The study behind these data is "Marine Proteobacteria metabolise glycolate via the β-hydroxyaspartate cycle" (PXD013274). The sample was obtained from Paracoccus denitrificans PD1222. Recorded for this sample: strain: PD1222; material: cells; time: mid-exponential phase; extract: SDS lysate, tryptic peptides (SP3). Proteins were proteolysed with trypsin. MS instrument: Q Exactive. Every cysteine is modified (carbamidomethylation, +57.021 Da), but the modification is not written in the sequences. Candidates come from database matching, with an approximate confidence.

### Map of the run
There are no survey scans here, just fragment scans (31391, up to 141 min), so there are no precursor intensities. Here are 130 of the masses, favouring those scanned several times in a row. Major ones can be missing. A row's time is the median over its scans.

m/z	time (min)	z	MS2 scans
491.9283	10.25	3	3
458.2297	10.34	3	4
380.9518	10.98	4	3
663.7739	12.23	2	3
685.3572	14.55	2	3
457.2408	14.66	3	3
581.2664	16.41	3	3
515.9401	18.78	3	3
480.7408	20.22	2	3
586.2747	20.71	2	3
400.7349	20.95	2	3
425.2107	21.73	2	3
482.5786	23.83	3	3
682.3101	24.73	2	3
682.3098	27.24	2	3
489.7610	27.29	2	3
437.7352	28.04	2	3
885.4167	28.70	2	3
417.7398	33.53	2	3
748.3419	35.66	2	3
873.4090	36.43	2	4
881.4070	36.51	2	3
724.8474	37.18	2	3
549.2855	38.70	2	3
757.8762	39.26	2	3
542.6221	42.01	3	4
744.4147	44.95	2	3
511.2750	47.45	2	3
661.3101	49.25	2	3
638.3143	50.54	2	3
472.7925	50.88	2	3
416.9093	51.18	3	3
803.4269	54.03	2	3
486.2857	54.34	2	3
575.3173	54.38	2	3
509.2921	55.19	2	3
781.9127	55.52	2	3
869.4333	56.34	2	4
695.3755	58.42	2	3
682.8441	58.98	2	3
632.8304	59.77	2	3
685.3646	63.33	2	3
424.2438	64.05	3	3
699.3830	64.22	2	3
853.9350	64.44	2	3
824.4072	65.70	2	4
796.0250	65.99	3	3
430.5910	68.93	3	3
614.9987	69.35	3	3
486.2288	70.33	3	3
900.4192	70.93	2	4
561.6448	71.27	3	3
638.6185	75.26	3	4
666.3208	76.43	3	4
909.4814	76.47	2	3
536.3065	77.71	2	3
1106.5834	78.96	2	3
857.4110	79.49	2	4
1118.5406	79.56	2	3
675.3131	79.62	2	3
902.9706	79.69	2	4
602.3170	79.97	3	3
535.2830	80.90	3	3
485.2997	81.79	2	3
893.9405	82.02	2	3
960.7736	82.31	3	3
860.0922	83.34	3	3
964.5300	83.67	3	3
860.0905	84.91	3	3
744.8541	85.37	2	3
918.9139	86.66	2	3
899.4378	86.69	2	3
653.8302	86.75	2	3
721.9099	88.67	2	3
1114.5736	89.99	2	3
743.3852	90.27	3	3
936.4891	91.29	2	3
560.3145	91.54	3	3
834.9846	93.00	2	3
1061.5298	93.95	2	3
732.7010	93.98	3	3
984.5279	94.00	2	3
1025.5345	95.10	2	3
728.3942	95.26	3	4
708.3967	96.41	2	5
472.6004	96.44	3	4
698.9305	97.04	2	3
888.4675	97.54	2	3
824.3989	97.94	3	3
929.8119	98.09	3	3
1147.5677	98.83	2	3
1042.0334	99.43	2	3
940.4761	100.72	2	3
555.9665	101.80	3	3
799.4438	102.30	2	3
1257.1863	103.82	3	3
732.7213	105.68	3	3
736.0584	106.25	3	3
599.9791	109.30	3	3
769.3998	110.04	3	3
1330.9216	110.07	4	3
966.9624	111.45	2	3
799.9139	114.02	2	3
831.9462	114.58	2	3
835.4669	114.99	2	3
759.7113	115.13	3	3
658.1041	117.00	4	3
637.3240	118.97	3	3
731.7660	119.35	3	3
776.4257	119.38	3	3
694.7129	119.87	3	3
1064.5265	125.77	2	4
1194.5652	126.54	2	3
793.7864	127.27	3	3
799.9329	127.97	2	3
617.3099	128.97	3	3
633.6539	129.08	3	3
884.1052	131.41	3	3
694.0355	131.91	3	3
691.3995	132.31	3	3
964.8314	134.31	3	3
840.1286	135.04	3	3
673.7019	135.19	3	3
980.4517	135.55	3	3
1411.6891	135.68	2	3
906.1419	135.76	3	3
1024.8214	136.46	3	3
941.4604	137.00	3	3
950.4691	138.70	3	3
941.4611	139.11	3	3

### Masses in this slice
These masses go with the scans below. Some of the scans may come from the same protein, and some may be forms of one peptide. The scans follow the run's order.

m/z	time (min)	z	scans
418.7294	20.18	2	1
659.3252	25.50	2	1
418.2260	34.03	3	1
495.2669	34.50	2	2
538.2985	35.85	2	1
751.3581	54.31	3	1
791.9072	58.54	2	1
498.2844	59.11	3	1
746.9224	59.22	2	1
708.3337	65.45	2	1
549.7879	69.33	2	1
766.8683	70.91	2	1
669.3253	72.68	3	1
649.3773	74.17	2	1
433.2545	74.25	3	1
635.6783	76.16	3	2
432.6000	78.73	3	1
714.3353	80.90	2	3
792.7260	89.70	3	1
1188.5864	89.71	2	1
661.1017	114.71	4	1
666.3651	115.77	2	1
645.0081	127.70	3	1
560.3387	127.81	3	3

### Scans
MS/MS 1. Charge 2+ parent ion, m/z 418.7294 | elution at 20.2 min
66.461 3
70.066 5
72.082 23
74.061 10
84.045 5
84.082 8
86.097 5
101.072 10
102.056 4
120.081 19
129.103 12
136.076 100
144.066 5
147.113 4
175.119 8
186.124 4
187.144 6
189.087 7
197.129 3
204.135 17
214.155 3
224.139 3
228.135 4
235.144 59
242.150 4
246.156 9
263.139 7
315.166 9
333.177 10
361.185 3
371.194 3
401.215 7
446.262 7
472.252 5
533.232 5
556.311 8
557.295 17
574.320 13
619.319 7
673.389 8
Peak annotations: imm V (72.08) | imm E-H2O (84.05) | imm K-NH3 (84.08) | imm L/I (86.10) | imm Q (101.07) | imm E (102.06) | y_1-H2O (129.10) | imm Y (136.08) | y_1 (147.11) | y_2-H2O (186.12) | y_2 (204.14) | internal QL-CO (214.16) | internal VQ (228.14) | a_2 (235.14) | internal QL (242.15) | b_2 (263.14) | y_3-H2O (315.17) | y_3 (333.18) | internal QLE (371.19) | y_4 (446.26) | y_5-H2O (556.31) | y_5-NH3 (557.30) | y_5 (574.32) | y_6 (673.39)
Putative peptide: YVQLEGK (very strong)
Source protein: DUF1330 domain-containing protein (Pden_0599, A1AZL7)

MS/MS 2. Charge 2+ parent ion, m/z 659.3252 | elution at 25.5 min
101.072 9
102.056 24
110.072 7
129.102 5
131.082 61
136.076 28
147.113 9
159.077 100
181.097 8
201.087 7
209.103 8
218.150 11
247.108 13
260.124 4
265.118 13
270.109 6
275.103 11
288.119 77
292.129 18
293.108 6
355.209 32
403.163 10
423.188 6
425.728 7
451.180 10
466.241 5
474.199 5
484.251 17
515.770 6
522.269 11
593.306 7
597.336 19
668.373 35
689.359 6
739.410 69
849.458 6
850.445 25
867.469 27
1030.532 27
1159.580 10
Peak annotations: imm Q (101.07) | imm E (102.06) | imm H (110.07) | y_1-H2O (129.10) | a_2 (131.08) | imm Y (136.08) | y_1 (147.11) | b_2 (159.08) | internal AE (201.09) | internal HA (209.10) | y_2 (218.15) | a_3 (260.12) | b_3-H2O (270.11) | b_3 (288.12) | internal YQ (292.13) | y_3 (355.21) | a_4 (423.19) | y_8-NH3++ (425.73) | b_4 (451.18) | y_4-H2O (466.24) | y_4 (484.25) | y_9++ (515.77) | y_5 (597.34) | y_6 (668.37) | y_7 (739.41) | y_8-H2O (849.46) | y_8-NH3 (850.45) | y_8 (867.47) | y_9 (1030.53) | y_10 (1159.58)
Putative peptide: SAEYQAALEHAK (very strong)
Source protein: DUF1330 domain-containing protein (Pden_0599, A1AZL7)

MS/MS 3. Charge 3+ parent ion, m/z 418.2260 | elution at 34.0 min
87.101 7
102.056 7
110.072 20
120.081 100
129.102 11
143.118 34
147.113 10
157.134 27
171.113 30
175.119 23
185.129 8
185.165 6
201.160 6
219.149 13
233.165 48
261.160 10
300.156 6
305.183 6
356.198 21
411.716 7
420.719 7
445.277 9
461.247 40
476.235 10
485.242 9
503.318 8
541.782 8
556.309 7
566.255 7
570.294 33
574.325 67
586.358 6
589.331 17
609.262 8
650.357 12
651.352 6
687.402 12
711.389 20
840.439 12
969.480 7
Peak annotations: imm E (102.06) | imm H (110.07) | a_2 (143.12) | b_2 (171.11) | y_1 (175.12) | internal GLE (300.16) | y_6++ (356.20) | y_7-H2O++ (411.72) | y_7++ (420.72) | y_4 (461.25) | y_8-H2O++ (476.24) | y_8++ (485.24) | y_9++ (541.78) | y_10++ (570.29) | y_6 (711.39) | y_7 (840.44) | y_8 (969.48)
Putative peptide: LGLEEHLSAQR (very strong)
Source protein: Cysteine desulfuration protein SufE (Pden_4099, A1B9H1)

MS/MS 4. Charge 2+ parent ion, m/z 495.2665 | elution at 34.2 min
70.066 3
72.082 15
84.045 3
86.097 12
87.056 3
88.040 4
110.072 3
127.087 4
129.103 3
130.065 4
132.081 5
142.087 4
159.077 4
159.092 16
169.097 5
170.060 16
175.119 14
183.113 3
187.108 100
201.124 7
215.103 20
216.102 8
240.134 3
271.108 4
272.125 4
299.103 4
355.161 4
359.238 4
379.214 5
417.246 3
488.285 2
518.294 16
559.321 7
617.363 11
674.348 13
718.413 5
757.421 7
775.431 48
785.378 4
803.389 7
Peak annotations: imm V (72.08) | imm E-H2O (84.05) | imm L/I (86.10) | a_1 (88.04) | internal GT (159.08) | y_1 (175.12) | internal TV-H2O (183.11) | a_2 (187.11) | internal TV (201.12) | b_2 (215.10) | b_3 (272.13) | b_4-H2O (355.16) | y_7-H2O++ (379.21) | y_3 (417.25) | y_4 (518.29) | y_5 (617.36) | y_6 (718.41) | y_7-H2O (757.42) | y_7 (775.43)
Putative peptide: DVGTVTLER (very strong)
Source protein: Calcium-binding protein (Pden_0797, A1B065)
Another precursor seems to contribute: WEDAELAR (2+), giving y_3 (359.24) | y_4 (488.29) | y_5 (559.32) | y_6 (674.35) | y_7 (803.39)

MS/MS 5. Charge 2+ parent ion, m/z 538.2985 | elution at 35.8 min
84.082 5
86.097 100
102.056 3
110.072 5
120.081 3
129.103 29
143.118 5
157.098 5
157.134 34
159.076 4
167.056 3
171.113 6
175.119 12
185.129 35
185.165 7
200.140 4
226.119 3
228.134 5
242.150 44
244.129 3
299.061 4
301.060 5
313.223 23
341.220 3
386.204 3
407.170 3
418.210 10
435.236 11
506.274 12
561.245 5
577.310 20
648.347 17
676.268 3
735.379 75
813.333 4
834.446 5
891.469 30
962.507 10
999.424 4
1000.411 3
Peak annotations: imm L/I (86.10) | internal GV-CO (129.10) | internal GV (157.10) | a_2 (157.13) | internal SA (159.08) | y_1 (175.12) | b_2 (185.13) | internal GVS-H2O (226.12) | internal AGV (228.13) | b_3 (242.15) | internal GVS (244.13) | a_4 (313.22) | b_4 (341.22) | y_3-NH3 (418.21) | y_3 (435.24) | y_4 (506.27) | y_5 (577.31) | y_6 (648.35) | y_7 (735.38) | y_8 (834.45) | y_9 (891.47) | y_10 (962.51)
Putative peptide: LAGVSAAAPYR (very strong)
Source protein: Transcriptional regulator, TetR family (Pden_2847, A1B5Y7)

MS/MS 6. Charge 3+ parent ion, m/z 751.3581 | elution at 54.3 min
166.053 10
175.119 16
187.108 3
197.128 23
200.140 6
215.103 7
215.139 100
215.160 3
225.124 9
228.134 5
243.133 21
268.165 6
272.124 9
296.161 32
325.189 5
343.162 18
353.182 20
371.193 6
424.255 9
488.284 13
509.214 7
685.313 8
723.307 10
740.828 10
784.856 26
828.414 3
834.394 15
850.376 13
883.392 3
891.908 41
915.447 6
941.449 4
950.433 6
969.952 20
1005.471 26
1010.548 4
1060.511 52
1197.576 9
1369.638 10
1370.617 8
Peak annotations: y_1 (175.12) | internal VD-CO (187.11) | internal VD (215.10) | a_2 (215.14) | b_2-H2O (225.12) | internal AGV (228.13) | b_2 (243.13) | internal GVD (272.12) | b_3-H2O (296.16) | internal AGVD (343.16) | b_4-H2O (353.18) | b_4 (371.19) | y_4 (488.28) | y_12++ (685.31) | y_13-NH3++ (740.83) | y_14++ (784.86) | y_15++ (834.39) | y_7 (850.38) | y_16-NH3++ (883.39) | y_16++ (891.91) | y_17++ (941.45) | y_18++ (969.95) | y_19++ (1005.47) | y_9 (1060.51) | y_10 (1197.58)
Putative peptide: EIAGVDVAQGDHPISCDEAIR (very strong)
Source protein: Putative transcriptional regulator, MerR family (Pden_3477, A1B7Q4)

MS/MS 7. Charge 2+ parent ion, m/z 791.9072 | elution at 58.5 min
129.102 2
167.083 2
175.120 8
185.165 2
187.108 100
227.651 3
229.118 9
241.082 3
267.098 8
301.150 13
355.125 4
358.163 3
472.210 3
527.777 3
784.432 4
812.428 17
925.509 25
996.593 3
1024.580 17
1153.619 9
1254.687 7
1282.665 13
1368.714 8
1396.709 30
Peak annotations: y_2 (187.11) | internal DL (229.12) | y_3 (301.15) | internal VEE (358.16) | a_8 (784.43) | b_8 (812.43) | b_9 (925.51) | b_10 (1024.58) | b_11 (1153.62) | b_12 (1282.67) | a_13 (1368.71) | b_13 (1396.71)
Putative peptide: GAAERDLVIVEENPA (very strong)
Source protein: DUF1330 domain-containing protein (Pden_0599, A1AZL7)

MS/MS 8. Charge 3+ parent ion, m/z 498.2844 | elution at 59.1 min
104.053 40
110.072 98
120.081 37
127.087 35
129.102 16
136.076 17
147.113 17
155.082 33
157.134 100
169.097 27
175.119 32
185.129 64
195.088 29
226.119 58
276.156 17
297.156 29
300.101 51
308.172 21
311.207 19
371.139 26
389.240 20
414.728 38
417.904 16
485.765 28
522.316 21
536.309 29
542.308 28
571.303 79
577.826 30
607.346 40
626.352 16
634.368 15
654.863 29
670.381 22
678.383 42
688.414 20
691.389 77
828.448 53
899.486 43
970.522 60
Peak annotations: imm H (110.07) | imm F (120.08) | internal GP-CO (127.09) | internal GP (155.08) | a_2 (157.13) | internal PA (169.10) | y_1 (175.12) | b_2 (185.13) | internal HG (195.09) | internal AGP (226.12) | internal AGPA (297.16) | y_8++ (414.73) | y_13+++ (417.90) | y_10++ (485.77) | y_11++ (542.31) | y_12++ (577.83) | y_13++ (626.35) | y_6 (634.37) | y_14++ (654.86) | y_7 (691.39) | y_8 (828.45) | y_9 (899.49) | y_10 (970.52)
Putative peptide: LAGPAIAAHGGAFLAR (very strong)
Source protein: DUF1330 domain-containing protein (Pden_0599, A1AZL7)
Another precursor seems to contribute: EGMAAFLEK (2+), giving y_1 (147.11) | y_2 (276.16) | y_3 (389.24) | y_4 (536.31) | y_5 (607.35) | y_6 (678.38)

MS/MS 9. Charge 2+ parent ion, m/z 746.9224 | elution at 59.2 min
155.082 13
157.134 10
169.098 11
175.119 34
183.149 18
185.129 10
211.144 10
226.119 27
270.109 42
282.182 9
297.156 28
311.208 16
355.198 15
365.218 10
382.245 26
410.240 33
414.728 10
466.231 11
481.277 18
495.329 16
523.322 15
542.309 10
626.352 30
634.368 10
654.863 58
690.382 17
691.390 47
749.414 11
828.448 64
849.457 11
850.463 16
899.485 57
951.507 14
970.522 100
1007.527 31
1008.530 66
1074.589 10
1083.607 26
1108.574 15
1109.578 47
Same neutral mass as scan 8, in a different charge state and at about the same time. Recurring here: scan 8's y_7, y_8, y_8++, y_9, y_10, y_11++, y_13++ and y_14++.
Peak annotations: internal GP (155.08) | a_2 (157.13) | internal PA (169.10) | y_1 (175.12) | b_2 (185.13) | internal AGP (226.12) | internal PAI (282.18) | internal AGPA (297.16) | a_5 (382.25) | b_5 (410.24) | y_8++ (414.73) | a_6 (495.33) | b_6 (523.32) | y_11++ (542.31) | y_13++ (626.35) | y_6 (634.37) | y_14++ (654.86) | y_15++ (690.38) | y_7 (691.39) | y_8 (828.45) | y_9 (899.49) | y_10 (970.52) | y_11 (1083.61)
Putative peptide: LAGPAIAAHGGAFLAR (very strong)
Source protein: DUF1330 domain-containing protein (Pden_0599, A1AZL7)

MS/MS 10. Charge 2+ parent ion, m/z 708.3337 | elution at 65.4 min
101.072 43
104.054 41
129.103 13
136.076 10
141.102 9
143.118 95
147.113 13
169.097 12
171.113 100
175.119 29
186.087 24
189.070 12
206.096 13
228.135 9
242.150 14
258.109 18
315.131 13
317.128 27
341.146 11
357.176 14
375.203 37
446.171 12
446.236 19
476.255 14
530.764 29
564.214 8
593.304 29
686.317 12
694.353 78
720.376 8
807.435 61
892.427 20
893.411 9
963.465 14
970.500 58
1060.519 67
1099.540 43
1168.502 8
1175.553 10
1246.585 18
Peak annotations: imm Q (101.07) | imm M (104.05) | imm Y (136.08) | y_1 (175.12) | internal GQ (186.09) | b_2 (189.07) | internal QE (258.11) | internal GQE (315.13) | b_3 (317.13) | y_3 (375.20) | b_4 (446.17) | y_4 (446.24) | y_5 (593.30) | y_6 (694.35) | y_7 (807.44) | y_8 (970.50) | y_9 (1099.54)
Putative peptide: MGQEYLTFAAER (very strong)
Source protein: Transcriptional regulator, TetR family (Pden_2847, A1B5Y7)
Another precursor seems to contribute: AVADPAGDLMTPMK (2+), giving y_1 (147.11) | b_2 (171.11) | b_3 (242.15) | b_4 (357.18) | y_4 (476.26) | y_6 (720.38) | y_8 (892.43) | y_9 (963.47) | y_10 (1060.52) | y_12 (1246.59)

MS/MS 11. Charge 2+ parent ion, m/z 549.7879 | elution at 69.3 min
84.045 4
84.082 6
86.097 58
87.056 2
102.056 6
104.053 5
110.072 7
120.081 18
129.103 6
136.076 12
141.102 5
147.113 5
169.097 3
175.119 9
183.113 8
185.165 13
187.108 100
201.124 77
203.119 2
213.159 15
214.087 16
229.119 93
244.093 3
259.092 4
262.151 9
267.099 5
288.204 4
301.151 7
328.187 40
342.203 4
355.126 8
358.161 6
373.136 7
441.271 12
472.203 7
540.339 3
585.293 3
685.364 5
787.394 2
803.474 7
Compared with scan 7, this peptide measures about 484.24 Da lighter. Shared peaks include scan 7's y_2 and y_3. Shifted by that mass: scan 7's b_8 to 328.19 (b_3 here), b_9 to 441.27 (b_4 here), b_10 to 540.34 (b_5 here).
Peak annotations: imm E-H2O (84.05) | imm L/I (86.10) | imm N (87.06) | imm E (102.06) | y_2-H2O (169.10) | internal LV-CO (185.17) | y_2 (187.11) | a_2 (201.12) | internal LV (213.16) | b_2 (229.12) | internal EN (244.09) | internal EE (259.09) | y_3 (301.15) | b_3 (328.19) | internal IVE (342.20) | internal EEN-H2O (355.13) | internal VEE (358.16) | internal EEN (373.14) | b_4 (441.27) | internal VEEN (472.20) | b_5 (540.34)
Putative peptide: DLVIVEENPA (very strong)
Source protein: DUF1330 domain-containing protein (Pden_0599, A1AZL7)

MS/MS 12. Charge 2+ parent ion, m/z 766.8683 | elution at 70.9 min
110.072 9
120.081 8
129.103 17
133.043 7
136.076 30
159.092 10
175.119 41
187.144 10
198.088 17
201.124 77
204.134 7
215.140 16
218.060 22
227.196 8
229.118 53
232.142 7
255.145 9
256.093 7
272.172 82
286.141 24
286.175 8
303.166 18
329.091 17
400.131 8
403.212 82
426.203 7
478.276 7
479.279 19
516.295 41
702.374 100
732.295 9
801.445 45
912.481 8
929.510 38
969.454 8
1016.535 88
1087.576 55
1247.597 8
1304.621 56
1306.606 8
Peak annotations: imm C(cam) (133.04) | imm W (159.09) | y_1 (175.12) | a_2 (201.12) | internal GC (218.06) | b_2 (229.12) | y_2-NH3 (255.15) | y_2 (272.17) | b_3 (286.14) | y_3 (403.21) | y_4 (516.30) | y_5 (702.37) | b_7 (732.30) | y_6 (801.45) | y_7-NH3 (912.48) | y_7 (929.51) | y_8 (1016.54) | y_9 (1087.58) | y_10 (1247.60) | y_11 (1304.62)
Putative peptide: VEGCASQVWIMPR (very strong)
Source protein: Cysteine desulfuration protein SufE (Pden_4099, A1B9H1)

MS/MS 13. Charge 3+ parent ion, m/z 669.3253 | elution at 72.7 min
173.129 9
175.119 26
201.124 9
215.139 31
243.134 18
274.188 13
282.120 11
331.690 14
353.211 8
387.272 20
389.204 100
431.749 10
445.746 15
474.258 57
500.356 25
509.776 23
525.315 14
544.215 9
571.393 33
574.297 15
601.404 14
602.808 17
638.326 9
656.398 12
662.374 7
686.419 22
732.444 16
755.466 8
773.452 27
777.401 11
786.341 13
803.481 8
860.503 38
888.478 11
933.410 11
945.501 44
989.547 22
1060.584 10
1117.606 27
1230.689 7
Peak annotations: y_1 (175.12) | a_2 (215.14) | b_2 (243.13) | y_2 (274.19) | internal SGH (282.12) | y_3 (387.27) | y_4 (500.36) | y_5 (571.39) | y_6 (686.42) | y_7 (773.45) | b_7 (786.34) | y_8 (888.48) | b_8 (933.41) | y_9 (945.50)
Putative peptide: IESGHFDFQGDSDALIVR (very strong)
Source protein: Cysteine desulfuration protein SufE (Pden_4099, A1B9H1)

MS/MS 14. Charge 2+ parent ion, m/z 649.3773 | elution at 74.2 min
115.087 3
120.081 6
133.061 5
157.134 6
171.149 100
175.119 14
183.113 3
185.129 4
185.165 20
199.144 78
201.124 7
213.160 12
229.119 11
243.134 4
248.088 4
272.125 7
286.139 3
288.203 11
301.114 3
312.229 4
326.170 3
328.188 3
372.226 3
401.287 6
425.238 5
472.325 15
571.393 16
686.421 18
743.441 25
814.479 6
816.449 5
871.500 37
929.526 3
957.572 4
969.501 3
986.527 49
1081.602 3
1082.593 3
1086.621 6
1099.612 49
Peak annotations: internal AI-CO (157.13) | a_2 (171.15) | y_1 (175.12) | internal AI (185.13) | internal VL-CO (185.17) | b_2 (199.14) | internal LD-CO (201.12) | internal VL (213.16) | internal LD (229.12) | internal LDG (286.14) | y_2 (288.20) | internal DGQ (301.11) | b_3 (312.23) | internal VLD (328.19) | y_3 (401.29) | y_4 (472.33) | y_5 (571.39) | y_6 (686.42) | y_7 (814.48) | y_8 (871.50) | y_9-NH3 (969.50) | y_9 (986.53) | y_10-H2O (1081.60) | y_10-NH3 (1082.59) | y_10 (1099.61)
Putative peptide: VVLDGQDVAILR (very strong)
Source protein: Calcium-binding protein (Pden_0797, A1B065)

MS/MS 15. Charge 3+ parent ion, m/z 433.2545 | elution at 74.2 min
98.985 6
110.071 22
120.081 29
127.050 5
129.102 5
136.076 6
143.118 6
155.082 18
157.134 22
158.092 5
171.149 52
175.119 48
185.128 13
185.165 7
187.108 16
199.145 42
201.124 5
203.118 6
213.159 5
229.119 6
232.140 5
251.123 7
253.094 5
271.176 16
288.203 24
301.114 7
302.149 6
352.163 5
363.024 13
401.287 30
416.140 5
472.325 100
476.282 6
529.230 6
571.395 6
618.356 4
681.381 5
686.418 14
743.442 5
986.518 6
Same neutral mass as scan 14, in a different charge state and at about the same time. Shared peaks include scan 14's b_2, y_1, y_2, y_3, y_4, y_5, y_6 and y_9.
Peak annotations: internal AI-CO (157.13) | y_1-NH3 (158.09) | a_2 (171.15) | y_1 (175.12) | internal AI (185.13) | internal VL-CO (185.17) | b_2 (199.15) | internal LD-CO (201.12) | internal VL (213.16) | internal LD (229.12) | y_2-NH3 (271.18) | y_2 (288.20) | internal DGQ (301.11) | y_3 (401.29) | internal DGQD (416.14) | y_4 (472.33) | y_5 (571.40) | y_6 (686.42) | y_9 (986.52)
Putative peptide: VVLDGQDVAILR (very strong)
Source protein: Calcium-binding protein (Pden_0797, A1B065)

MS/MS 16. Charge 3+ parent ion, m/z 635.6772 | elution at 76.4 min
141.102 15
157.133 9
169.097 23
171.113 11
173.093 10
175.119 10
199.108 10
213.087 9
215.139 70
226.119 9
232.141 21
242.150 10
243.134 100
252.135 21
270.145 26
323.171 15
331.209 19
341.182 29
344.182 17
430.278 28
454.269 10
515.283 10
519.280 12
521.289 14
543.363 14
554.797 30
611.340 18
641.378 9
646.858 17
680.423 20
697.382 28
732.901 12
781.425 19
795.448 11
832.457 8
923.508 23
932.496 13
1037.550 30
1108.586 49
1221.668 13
Peak annotations: internal PA-CO (141.10) | internal PA (169.10) | internal TP-CO (171.11) | internal AT (173.09) | y_1 (175.12) | internal TP (199.11) | a_2 (215.14) | y_2 (232.14) | b_2 (243.13) | internal TPA-H2O (252.14) | internal TPA (270.15) | y_3 (331.21) | internal PATA (341.18) | b_3 (344.18) | y_4 (430.28) | internal PATAI (454.27) | y_10++ (519.28) | y_16+++ (521.29) | y_5 (543.36) | y_11++ (554.80) | y_12++ (611.34) | y_13++ (646.86) | y_6 (680.42) | y_14++ (697.38) | y_15++ (732.90) | y_16++ (781.43) | y_7 (795.45) | y_9 (923.51) | y_10 (1037.55) | y_11 (1108.59) | y_12 (1221.67)
Putative peptide: IETPATAIANGADHIVVGR (strong)

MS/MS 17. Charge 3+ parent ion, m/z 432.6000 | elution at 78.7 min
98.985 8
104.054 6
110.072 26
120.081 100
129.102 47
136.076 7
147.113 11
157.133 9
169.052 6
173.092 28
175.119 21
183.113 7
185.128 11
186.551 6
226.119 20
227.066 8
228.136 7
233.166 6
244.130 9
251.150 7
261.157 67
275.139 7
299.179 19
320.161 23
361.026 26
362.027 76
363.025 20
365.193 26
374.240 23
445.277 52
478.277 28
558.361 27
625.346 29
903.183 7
Peak annotations: imm H (110.07) | imm F (120.08) | y_1-H2O (129.10) | y_1 (147.11) | internal LA-CO (157.13) | internal LA (185.13) | b_2 (228.14) | y_2-NH3 (244.13) | internal HL (251.15) | y_2 (261.16) | b_3 (365.19) | y_3 (374.24) | y_4 (445.28) | b_4 (478.28) | y_5 (558.36) | b_5 (625.35)
Putative peptide: VQHLFILALNK (very strong)
Source protein: Carbon-nitrogen hydrolase family protein (Pden_0448, A1AZ68)

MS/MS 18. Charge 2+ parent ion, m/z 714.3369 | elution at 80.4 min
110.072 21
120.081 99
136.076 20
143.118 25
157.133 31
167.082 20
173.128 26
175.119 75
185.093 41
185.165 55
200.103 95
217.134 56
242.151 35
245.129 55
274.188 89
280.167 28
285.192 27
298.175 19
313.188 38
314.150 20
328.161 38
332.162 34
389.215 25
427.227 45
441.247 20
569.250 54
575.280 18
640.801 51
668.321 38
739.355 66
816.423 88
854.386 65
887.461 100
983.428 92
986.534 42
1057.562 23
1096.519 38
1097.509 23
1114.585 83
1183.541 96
Peak annotations: imm F (120.08) | imm Y (136.08) | internal PS-H2O (167.08) | y_1 (175.12) | internal PS (185.09) | a_2 (217.13) | internal AVA (242.15) | b_2 (245.13) | internal PSL-H2O (280.17) | internal PSL (298.18) | b_3-H2O (314.15) | b_3 (332.16) | y_4 (569.25) | y_11++ (640.80) | y_5 (668.32) | y_6 (739.36) | y_7 (854.39) | y_8 (983.43) | y_9 (1096.52) | y_10 (1183.54)
Putative peptide: FPSLEDAVACYR (very strong)
Source protein: DUF1330 domain-containing protein (Pden_0599, A1AZL7)

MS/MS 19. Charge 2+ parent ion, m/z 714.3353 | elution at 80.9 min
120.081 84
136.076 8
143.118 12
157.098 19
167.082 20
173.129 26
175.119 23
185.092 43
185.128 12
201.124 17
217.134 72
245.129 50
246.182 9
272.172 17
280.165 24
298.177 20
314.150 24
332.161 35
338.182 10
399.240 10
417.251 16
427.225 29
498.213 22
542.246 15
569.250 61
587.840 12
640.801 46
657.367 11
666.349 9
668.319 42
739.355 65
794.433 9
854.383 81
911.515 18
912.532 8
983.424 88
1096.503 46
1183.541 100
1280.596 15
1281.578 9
The same precursor as scan 18. Shared peaks include scan 18's y_4, y_5, y_6, y_7, y_8, y_9, y_10 and y_11++.
Peak annotations: imm F (120.08) | imm Y (136.08) | internal PS-CO (157.10) | internal PS-H2O (167.08) | internal SL-CO (173.13) | y_1 (175.12) | internal PS (185.09) | internal SL (201.12) | a_2 (217.13) | b_2 (245.13) | internal PSL-H2O (280.17) | internal PSL (298.18) | b_3-H2O (314.15) | b_3 (332.16) | y_2 (338.18) | y_3 (498.21) | internal PSLED (542.25) | y_4 (569.25) | y_11++ (640.80) | y_5 (668.32) | y_6 (739.36) | y_7 (854.38) | y_8 (983.42) | y_9 (1096.50) | y_10 (1183.54) | y_11 (1280.60)
Putative peptide: FPSLEDAVACYR (very strong)
Source protein: DUF1330 domain-containing protein (Pden_0599, A1AZL7)

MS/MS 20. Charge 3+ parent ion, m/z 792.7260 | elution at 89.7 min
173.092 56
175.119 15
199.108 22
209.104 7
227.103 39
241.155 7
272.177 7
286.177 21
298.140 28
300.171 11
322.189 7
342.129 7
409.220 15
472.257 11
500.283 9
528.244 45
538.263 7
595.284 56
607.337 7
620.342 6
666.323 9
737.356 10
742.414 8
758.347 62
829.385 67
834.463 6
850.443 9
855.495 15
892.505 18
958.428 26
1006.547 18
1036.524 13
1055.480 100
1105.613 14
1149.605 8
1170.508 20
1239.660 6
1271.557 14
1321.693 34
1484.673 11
Peak annotations: b_2 (173.09) | y_1 (175.12) | internal PE-CO (199.11) | internal AH (209.10) | internal PE (227.10) | internal LW-CO (272.18) | b_3 (286.18) | internal PEA (298.14) | internal LW (300.17) | internal IAH (322.19) | internal DPE (342.13) | y_3 (409.22) | b_4 (472.26) | y_9++ (528.24) | y_4 (538.26) | y_5 (595.28) | y_6 (758.35) | y_7 (829.39) | b_8 (892.51) | y_8 (958.43) | b_9 (1006.55) | y_9 (1055.48) | b_10 (1105.61) | y_10 (1170.51) | y_11 (1271.56) | b_12 (1321.69) | y_13 (1484.67)
Putative peptide: TALWIAHVNVTDPEAYGEYAR (very strong)
Source protein: DUF1330 domain-containing protein (Pden_0599, A1AZL7)

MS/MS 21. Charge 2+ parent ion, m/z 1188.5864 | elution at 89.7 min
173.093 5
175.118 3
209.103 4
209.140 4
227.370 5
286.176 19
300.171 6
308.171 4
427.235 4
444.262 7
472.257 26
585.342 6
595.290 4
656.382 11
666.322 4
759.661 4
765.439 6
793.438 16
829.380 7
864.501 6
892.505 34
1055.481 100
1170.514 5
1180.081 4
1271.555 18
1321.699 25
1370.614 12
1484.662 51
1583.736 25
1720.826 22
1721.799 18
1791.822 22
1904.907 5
Same neutral mass as scan 20, in a different charge state and at about the same time. The peaks in common include that scan's b_12, y_1, y_5, y_7, y_9, y_10, y_11 and y_13.
Peak annotations: b_2 (173.09) | y_1 (175.12) | internal AH (209.10) | b_3 (286.18) | internal LW (300.17) | internal AHV (308.17) | a_4 (444.26) | b_4 (472.26) | b_5 (585.34) | y_5 (595.29) | b_6 (656.38) | a_7 (765.44) | b_7 (793.44) | y_7 (829.38) | b_8 (892.51) | y_9 (1055.48) | y_10 (1170.51) | p-NH3++ (1180.08) | y_11 (1271.56) | b_12 (1321.70) | y_12 (1370.61) | y_13 (1484.66) | y_14 (1583.74) | y_15 (1720.83) | y_16 (1791.82) | y_17 (1904.91)
Putative peptide: TALWIAHVNVTDPEAYGEYAR (very strong)
Source protein: DUF1330 domain-containing protein (Pden_0599, A1AZL7)

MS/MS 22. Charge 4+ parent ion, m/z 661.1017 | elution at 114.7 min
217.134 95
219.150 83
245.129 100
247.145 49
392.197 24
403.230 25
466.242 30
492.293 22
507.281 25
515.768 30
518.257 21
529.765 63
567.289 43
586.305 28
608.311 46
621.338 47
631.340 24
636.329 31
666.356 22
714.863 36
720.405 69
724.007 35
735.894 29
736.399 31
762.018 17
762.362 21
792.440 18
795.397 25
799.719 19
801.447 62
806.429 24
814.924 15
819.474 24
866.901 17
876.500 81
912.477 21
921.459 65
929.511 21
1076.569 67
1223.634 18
Peak annotations: y_4 (492.29) | y_9++ (507.28) | b_10++ (529.77) | b_11++ (586.31) | b_17+++ (608.31) | y_5 (621.34) | b_6 (636.33) | b_13++ (714.86) | y_6 (720.41) | y_13++ (735.89) | y_13++ iso1 (736.40) | y_14++ (792.44) | b_8 (806.43) | b_15++ (814.92) | y_7 (819.47) | y_8 (876.50) | b_9 (921.46)
Putative peptide: RPPPGMVADHIWALSHGVVELFGR (very strong)
Source protein: Transcriptional regulator, TetR family (Pden_2847, A1B5Y7)

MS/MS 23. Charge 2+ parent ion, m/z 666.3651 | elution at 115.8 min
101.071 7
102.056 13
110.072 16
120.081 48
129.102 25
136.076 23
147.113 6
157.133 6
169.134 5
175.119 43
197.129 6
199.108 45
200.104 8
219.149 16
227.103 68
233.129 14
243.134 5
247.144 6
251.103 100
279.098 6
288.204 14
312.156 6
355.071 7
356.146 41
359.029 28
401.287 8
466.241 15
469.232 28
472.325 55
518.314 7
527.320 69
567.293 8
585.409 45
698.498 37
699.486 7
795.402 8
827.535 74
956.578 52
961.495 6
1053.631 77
Peak annotations: imm E (102.06) | imm Y (136.08) | y_1 (175.12) | internal PE-CO (199.11) | internal PE (227.10) | internal EL (243.13) | a_2 (251.10) | b_2 (279.10) | y_2 (288.20) | internal PEE (356.15) | y_3 (401.29) | internal PEEL (469.23) | y_4 (472.33) | y_9-H2O++ (518.31) | y_9++ (527.32) | y_5 (585.41) | y_6 (698.50) | y_7 (827.54) | y_8 (956.58) | y_9 (1053.63)
Putative peptide: DYPEELIAILR (very strong)
Source protein: Putative transcriptional regulator, MerR family (Pden_3477, A1B7Q4)

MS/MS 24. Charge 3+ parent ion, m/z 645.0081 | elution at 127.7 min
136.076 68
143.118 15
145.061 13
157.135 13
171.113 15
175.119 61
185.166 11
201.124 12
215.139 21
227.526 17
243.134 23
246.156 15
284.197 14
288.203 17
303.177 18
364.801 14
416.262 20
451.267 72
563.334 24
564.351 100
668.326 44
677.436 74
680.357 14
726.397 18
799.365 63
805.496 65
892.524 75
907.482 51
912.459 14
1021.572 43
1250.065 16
Peak annotations: imm Y (136.08) | internal SG (145.06) | y_1 (175.12) | internal IS (201.12) | internal LE-CO (215.14) | internal LE (243.13) | y_2 (288.20) | y_3 (451.27) | y_4 (564.35) | b_7 (668.33) | y_5 (677.44) | b_8 (799.37) | y_7 (805.50) | y_8 (892.52) | b_9 (912.46) | y_9 (1021.57)
Putative peptide: SPISPADMLESGALIYLR (very strong)
Source protein: Transcriptional regulator, TetR family (Pden_2847, A1B5Y7)

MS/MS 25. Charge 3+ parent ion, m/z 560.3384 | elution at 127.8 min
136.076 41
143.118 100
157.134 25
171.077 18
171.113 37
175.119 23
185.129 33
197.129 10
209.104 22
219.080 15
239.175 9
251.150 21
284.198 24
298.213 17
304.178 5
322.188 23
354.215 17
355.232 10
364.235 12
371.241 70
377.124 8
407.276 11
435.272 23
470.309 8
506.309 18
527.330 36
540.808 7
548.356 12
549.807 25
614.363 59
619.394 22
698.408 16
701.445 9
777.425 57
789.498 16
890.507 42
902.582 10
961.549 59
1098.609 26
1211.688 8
Peak annotations: imm Y (136.08) | a_2 (143.12) | internal IA-CO (157.13) | b_2 (171.11) | y_1 (175.12) | internal IA (185.13) | internal VP (197.13) | internal HA (209.10) | internal LH (251.15) | b_3 (284.20) | internal LIA (298.21) | internal LHA (322.19) | y_3-NH3 (354.22) | b_4 (355.23) | internal ILH (364.24) | y_3 (371.24) | internal AILH (435.27) | y_4 (470.31) | y_5 (527.33) | y_10++ (549.81) | y_6 (614.36) | y_13++ (698.41) | y_7 (777.43) | b_8 (789.50) | y_8 (890.51) | b_9 (902.58) | y_9 (961.55) | y_10 (1098.61) | y_11 (1211.69)
Putative peptide: GLIAILHALYSGVPVR (very strong)
Source protein: Cysteine desulfuration protein SufE (Pden_4099, A1B9H1)

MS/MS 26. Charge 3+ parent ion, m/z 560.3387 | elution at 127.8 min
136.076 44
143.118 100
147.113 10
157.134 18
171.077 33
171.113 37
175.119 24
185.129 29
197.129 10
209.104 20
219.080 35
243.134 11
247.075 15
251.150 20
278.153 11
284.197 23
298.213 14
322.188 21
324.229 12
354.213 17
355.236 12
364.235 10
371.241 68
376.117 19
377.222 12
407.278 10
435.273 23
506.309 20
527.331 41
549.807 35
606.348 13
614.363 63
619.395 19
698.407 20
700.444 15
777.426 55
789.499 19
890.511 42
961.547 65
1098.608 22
Same precursor as scan 25 and at about the same time. The peaks in common include that scan's y_5, y_6, y_7, y_8, y_9, y_10, y_10++ and y_13++.
Peak annotations: imm Y (136.08) | a_2 (143.12) | internal IA-CO (157.13) | b_2 (171.11) | y_1 (175.12) | internal IA (185.13) | internal VP (197.13) | internal HA (209.10) | internal LH (251.15) | b_3 (284.20) | internal LIA (298.21) | internal LHA (322.19) | y_3-NH3 (354.21) | b_4 (355.24) | internal ILH (364.24) | y_3 (371.24) | internal AILH (435.27) | y_5 (527.33) | y_10++ (549.81) | y_11++ (606.35) | y_6 (614.36) | y_13++ (698.41) | y_7 (777.43) | b_8 (789.50) | y_8 (890.51) | y_9 (961.55) | y_10 (1098.61)
Putative peptide: GLIAILHALYSGVPVR (very strong)
Source protein: Cysteine desulfuration protein SufE (Pden_4099, A1B9H1)

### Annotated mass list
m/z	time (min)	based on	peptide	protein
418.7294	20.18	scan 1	YVQLEGK	DUF1330 domain-containing protein (A1AZL7)
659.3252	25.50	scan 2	SAEYQAALEHAK	DUF1330 domain-containing protein (A1AZL7)
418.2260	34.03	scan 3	LGLEEHLSAQR	Cysteine desulfuration protein SufE (A1B9H1)
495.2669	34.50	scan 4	DVGTVTLER	Calcium-binding protein (A1B065)
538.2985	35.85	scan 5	LAGVSAAAPYR	Transcriptional regulator, TetR family (A1B5Y7)
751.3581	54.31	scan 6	EIAGVDVAQGDHPISCDEAIR	Putative transcriptional regulator, MerR family (A1B7Q4)
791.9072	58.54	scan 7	GAAERDLVIVEENPA	DUF1330 domain-containing protein (A1AZL7)
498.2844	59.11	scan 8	LAGPAIAAHGGAFLAR	DUF1330 domain-containing protein (A1AZL7)
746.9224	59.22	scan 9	LAGPAIAAHGGAFLAR	DUF1330 domain-containing protein (A1AZL7)
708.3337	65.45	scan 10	MGQEYLTFAAER	Transcriptional regulator, TetR family (A1B5Y7)
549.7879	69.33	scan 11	DLVIVEENPA	DUF1330 domain-containing protein (A1AZL7)
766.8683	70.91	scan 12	VEGCASQVWIMPR	Cysteine desulfuration protein SufE (A1B9H1)
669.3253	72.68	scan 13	IESGHFDFQGDSDALIVR	Cysteine desulfuration protein SufE (A1B9H1)
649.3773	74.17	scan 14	VVLDGQDVAILR	Calcium-binding protein (A1B065)
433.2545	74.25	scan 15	VVLDGQDVAILR	Calcium-binding protein (A1B065)
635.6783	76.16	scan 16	IETPATAIANGADHIVVGR	-
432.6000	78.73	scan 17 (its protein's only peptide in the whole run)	VQHLFILALNK	Carbon-nitrogen hydrolase family protein (A1AZ68) (rests on one peptide)
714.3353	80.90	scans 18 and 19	FPSLEDAVACYR	DUF1330 domain-containing protein (A1AZL7)
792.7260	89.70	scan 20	TALWIAHVNVTDPEAYGEYAR	DUF1330 domain-containing protein (A1AZL7)
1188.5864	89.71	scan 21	TALWIAHVNVTDPEAYGEYAR	DUF1330 domain-containing protein (A1AZL7)
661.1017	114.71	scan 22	RPPPGMVADHIWALSHGVVELFGR	Transcriptional regulator, TetR family (A1B5Y7)
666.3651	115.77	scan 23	DYPEELIAILR	Putative transcriptional regulator, MerR family (A1B7Q4)
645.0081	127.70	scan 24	SPISPADMLESGALIYLR	Transcriptional regulator, TetR family (A1B5Y7)
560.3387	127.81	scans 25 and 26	GLIAILHALYSGVPVR	Cysteine desulfuration protein SufE (A1B9H1)

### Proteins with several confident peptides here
- Scans 1, 2, 7, 8, 9, 11, 18, 19, 20 and 21: 7 peptides of DUF1330 domain-containing protein (Pden_0599, A1AZL7). These scans cover residues 2-38, 42-48 and 58-96 of its 96 residues.
- Scans 3, 12, 13, 25 and 26: 4 peptides of Cysteine desulfuration protein SufE (Pden_4099, A1B9H1). These scans cover residues 47-93 and 107-117 of its 135 residues.
- Scans 4, 14 and 15: 2 peptides of Calcium-binding protein (Pden_0797, A1B065). These scans cover residues 270-281 and 287-295 of its 300 residues.
- Scans 5, 10, 22 and 24: 4 peptides of Transcriptional regulator, TetR family (Pden_2847, A1B5Y7). These scans cover residues 39-49, 91-102, 149-172 and 179-196 of its 203 residues.
- Scans 6 and 23: 2 peptides of Putative transcriptional regulator, MerR family (Pden_3477, A1B7Q4). These scans cover residues 38-48 and 62-82 of its 120 residues.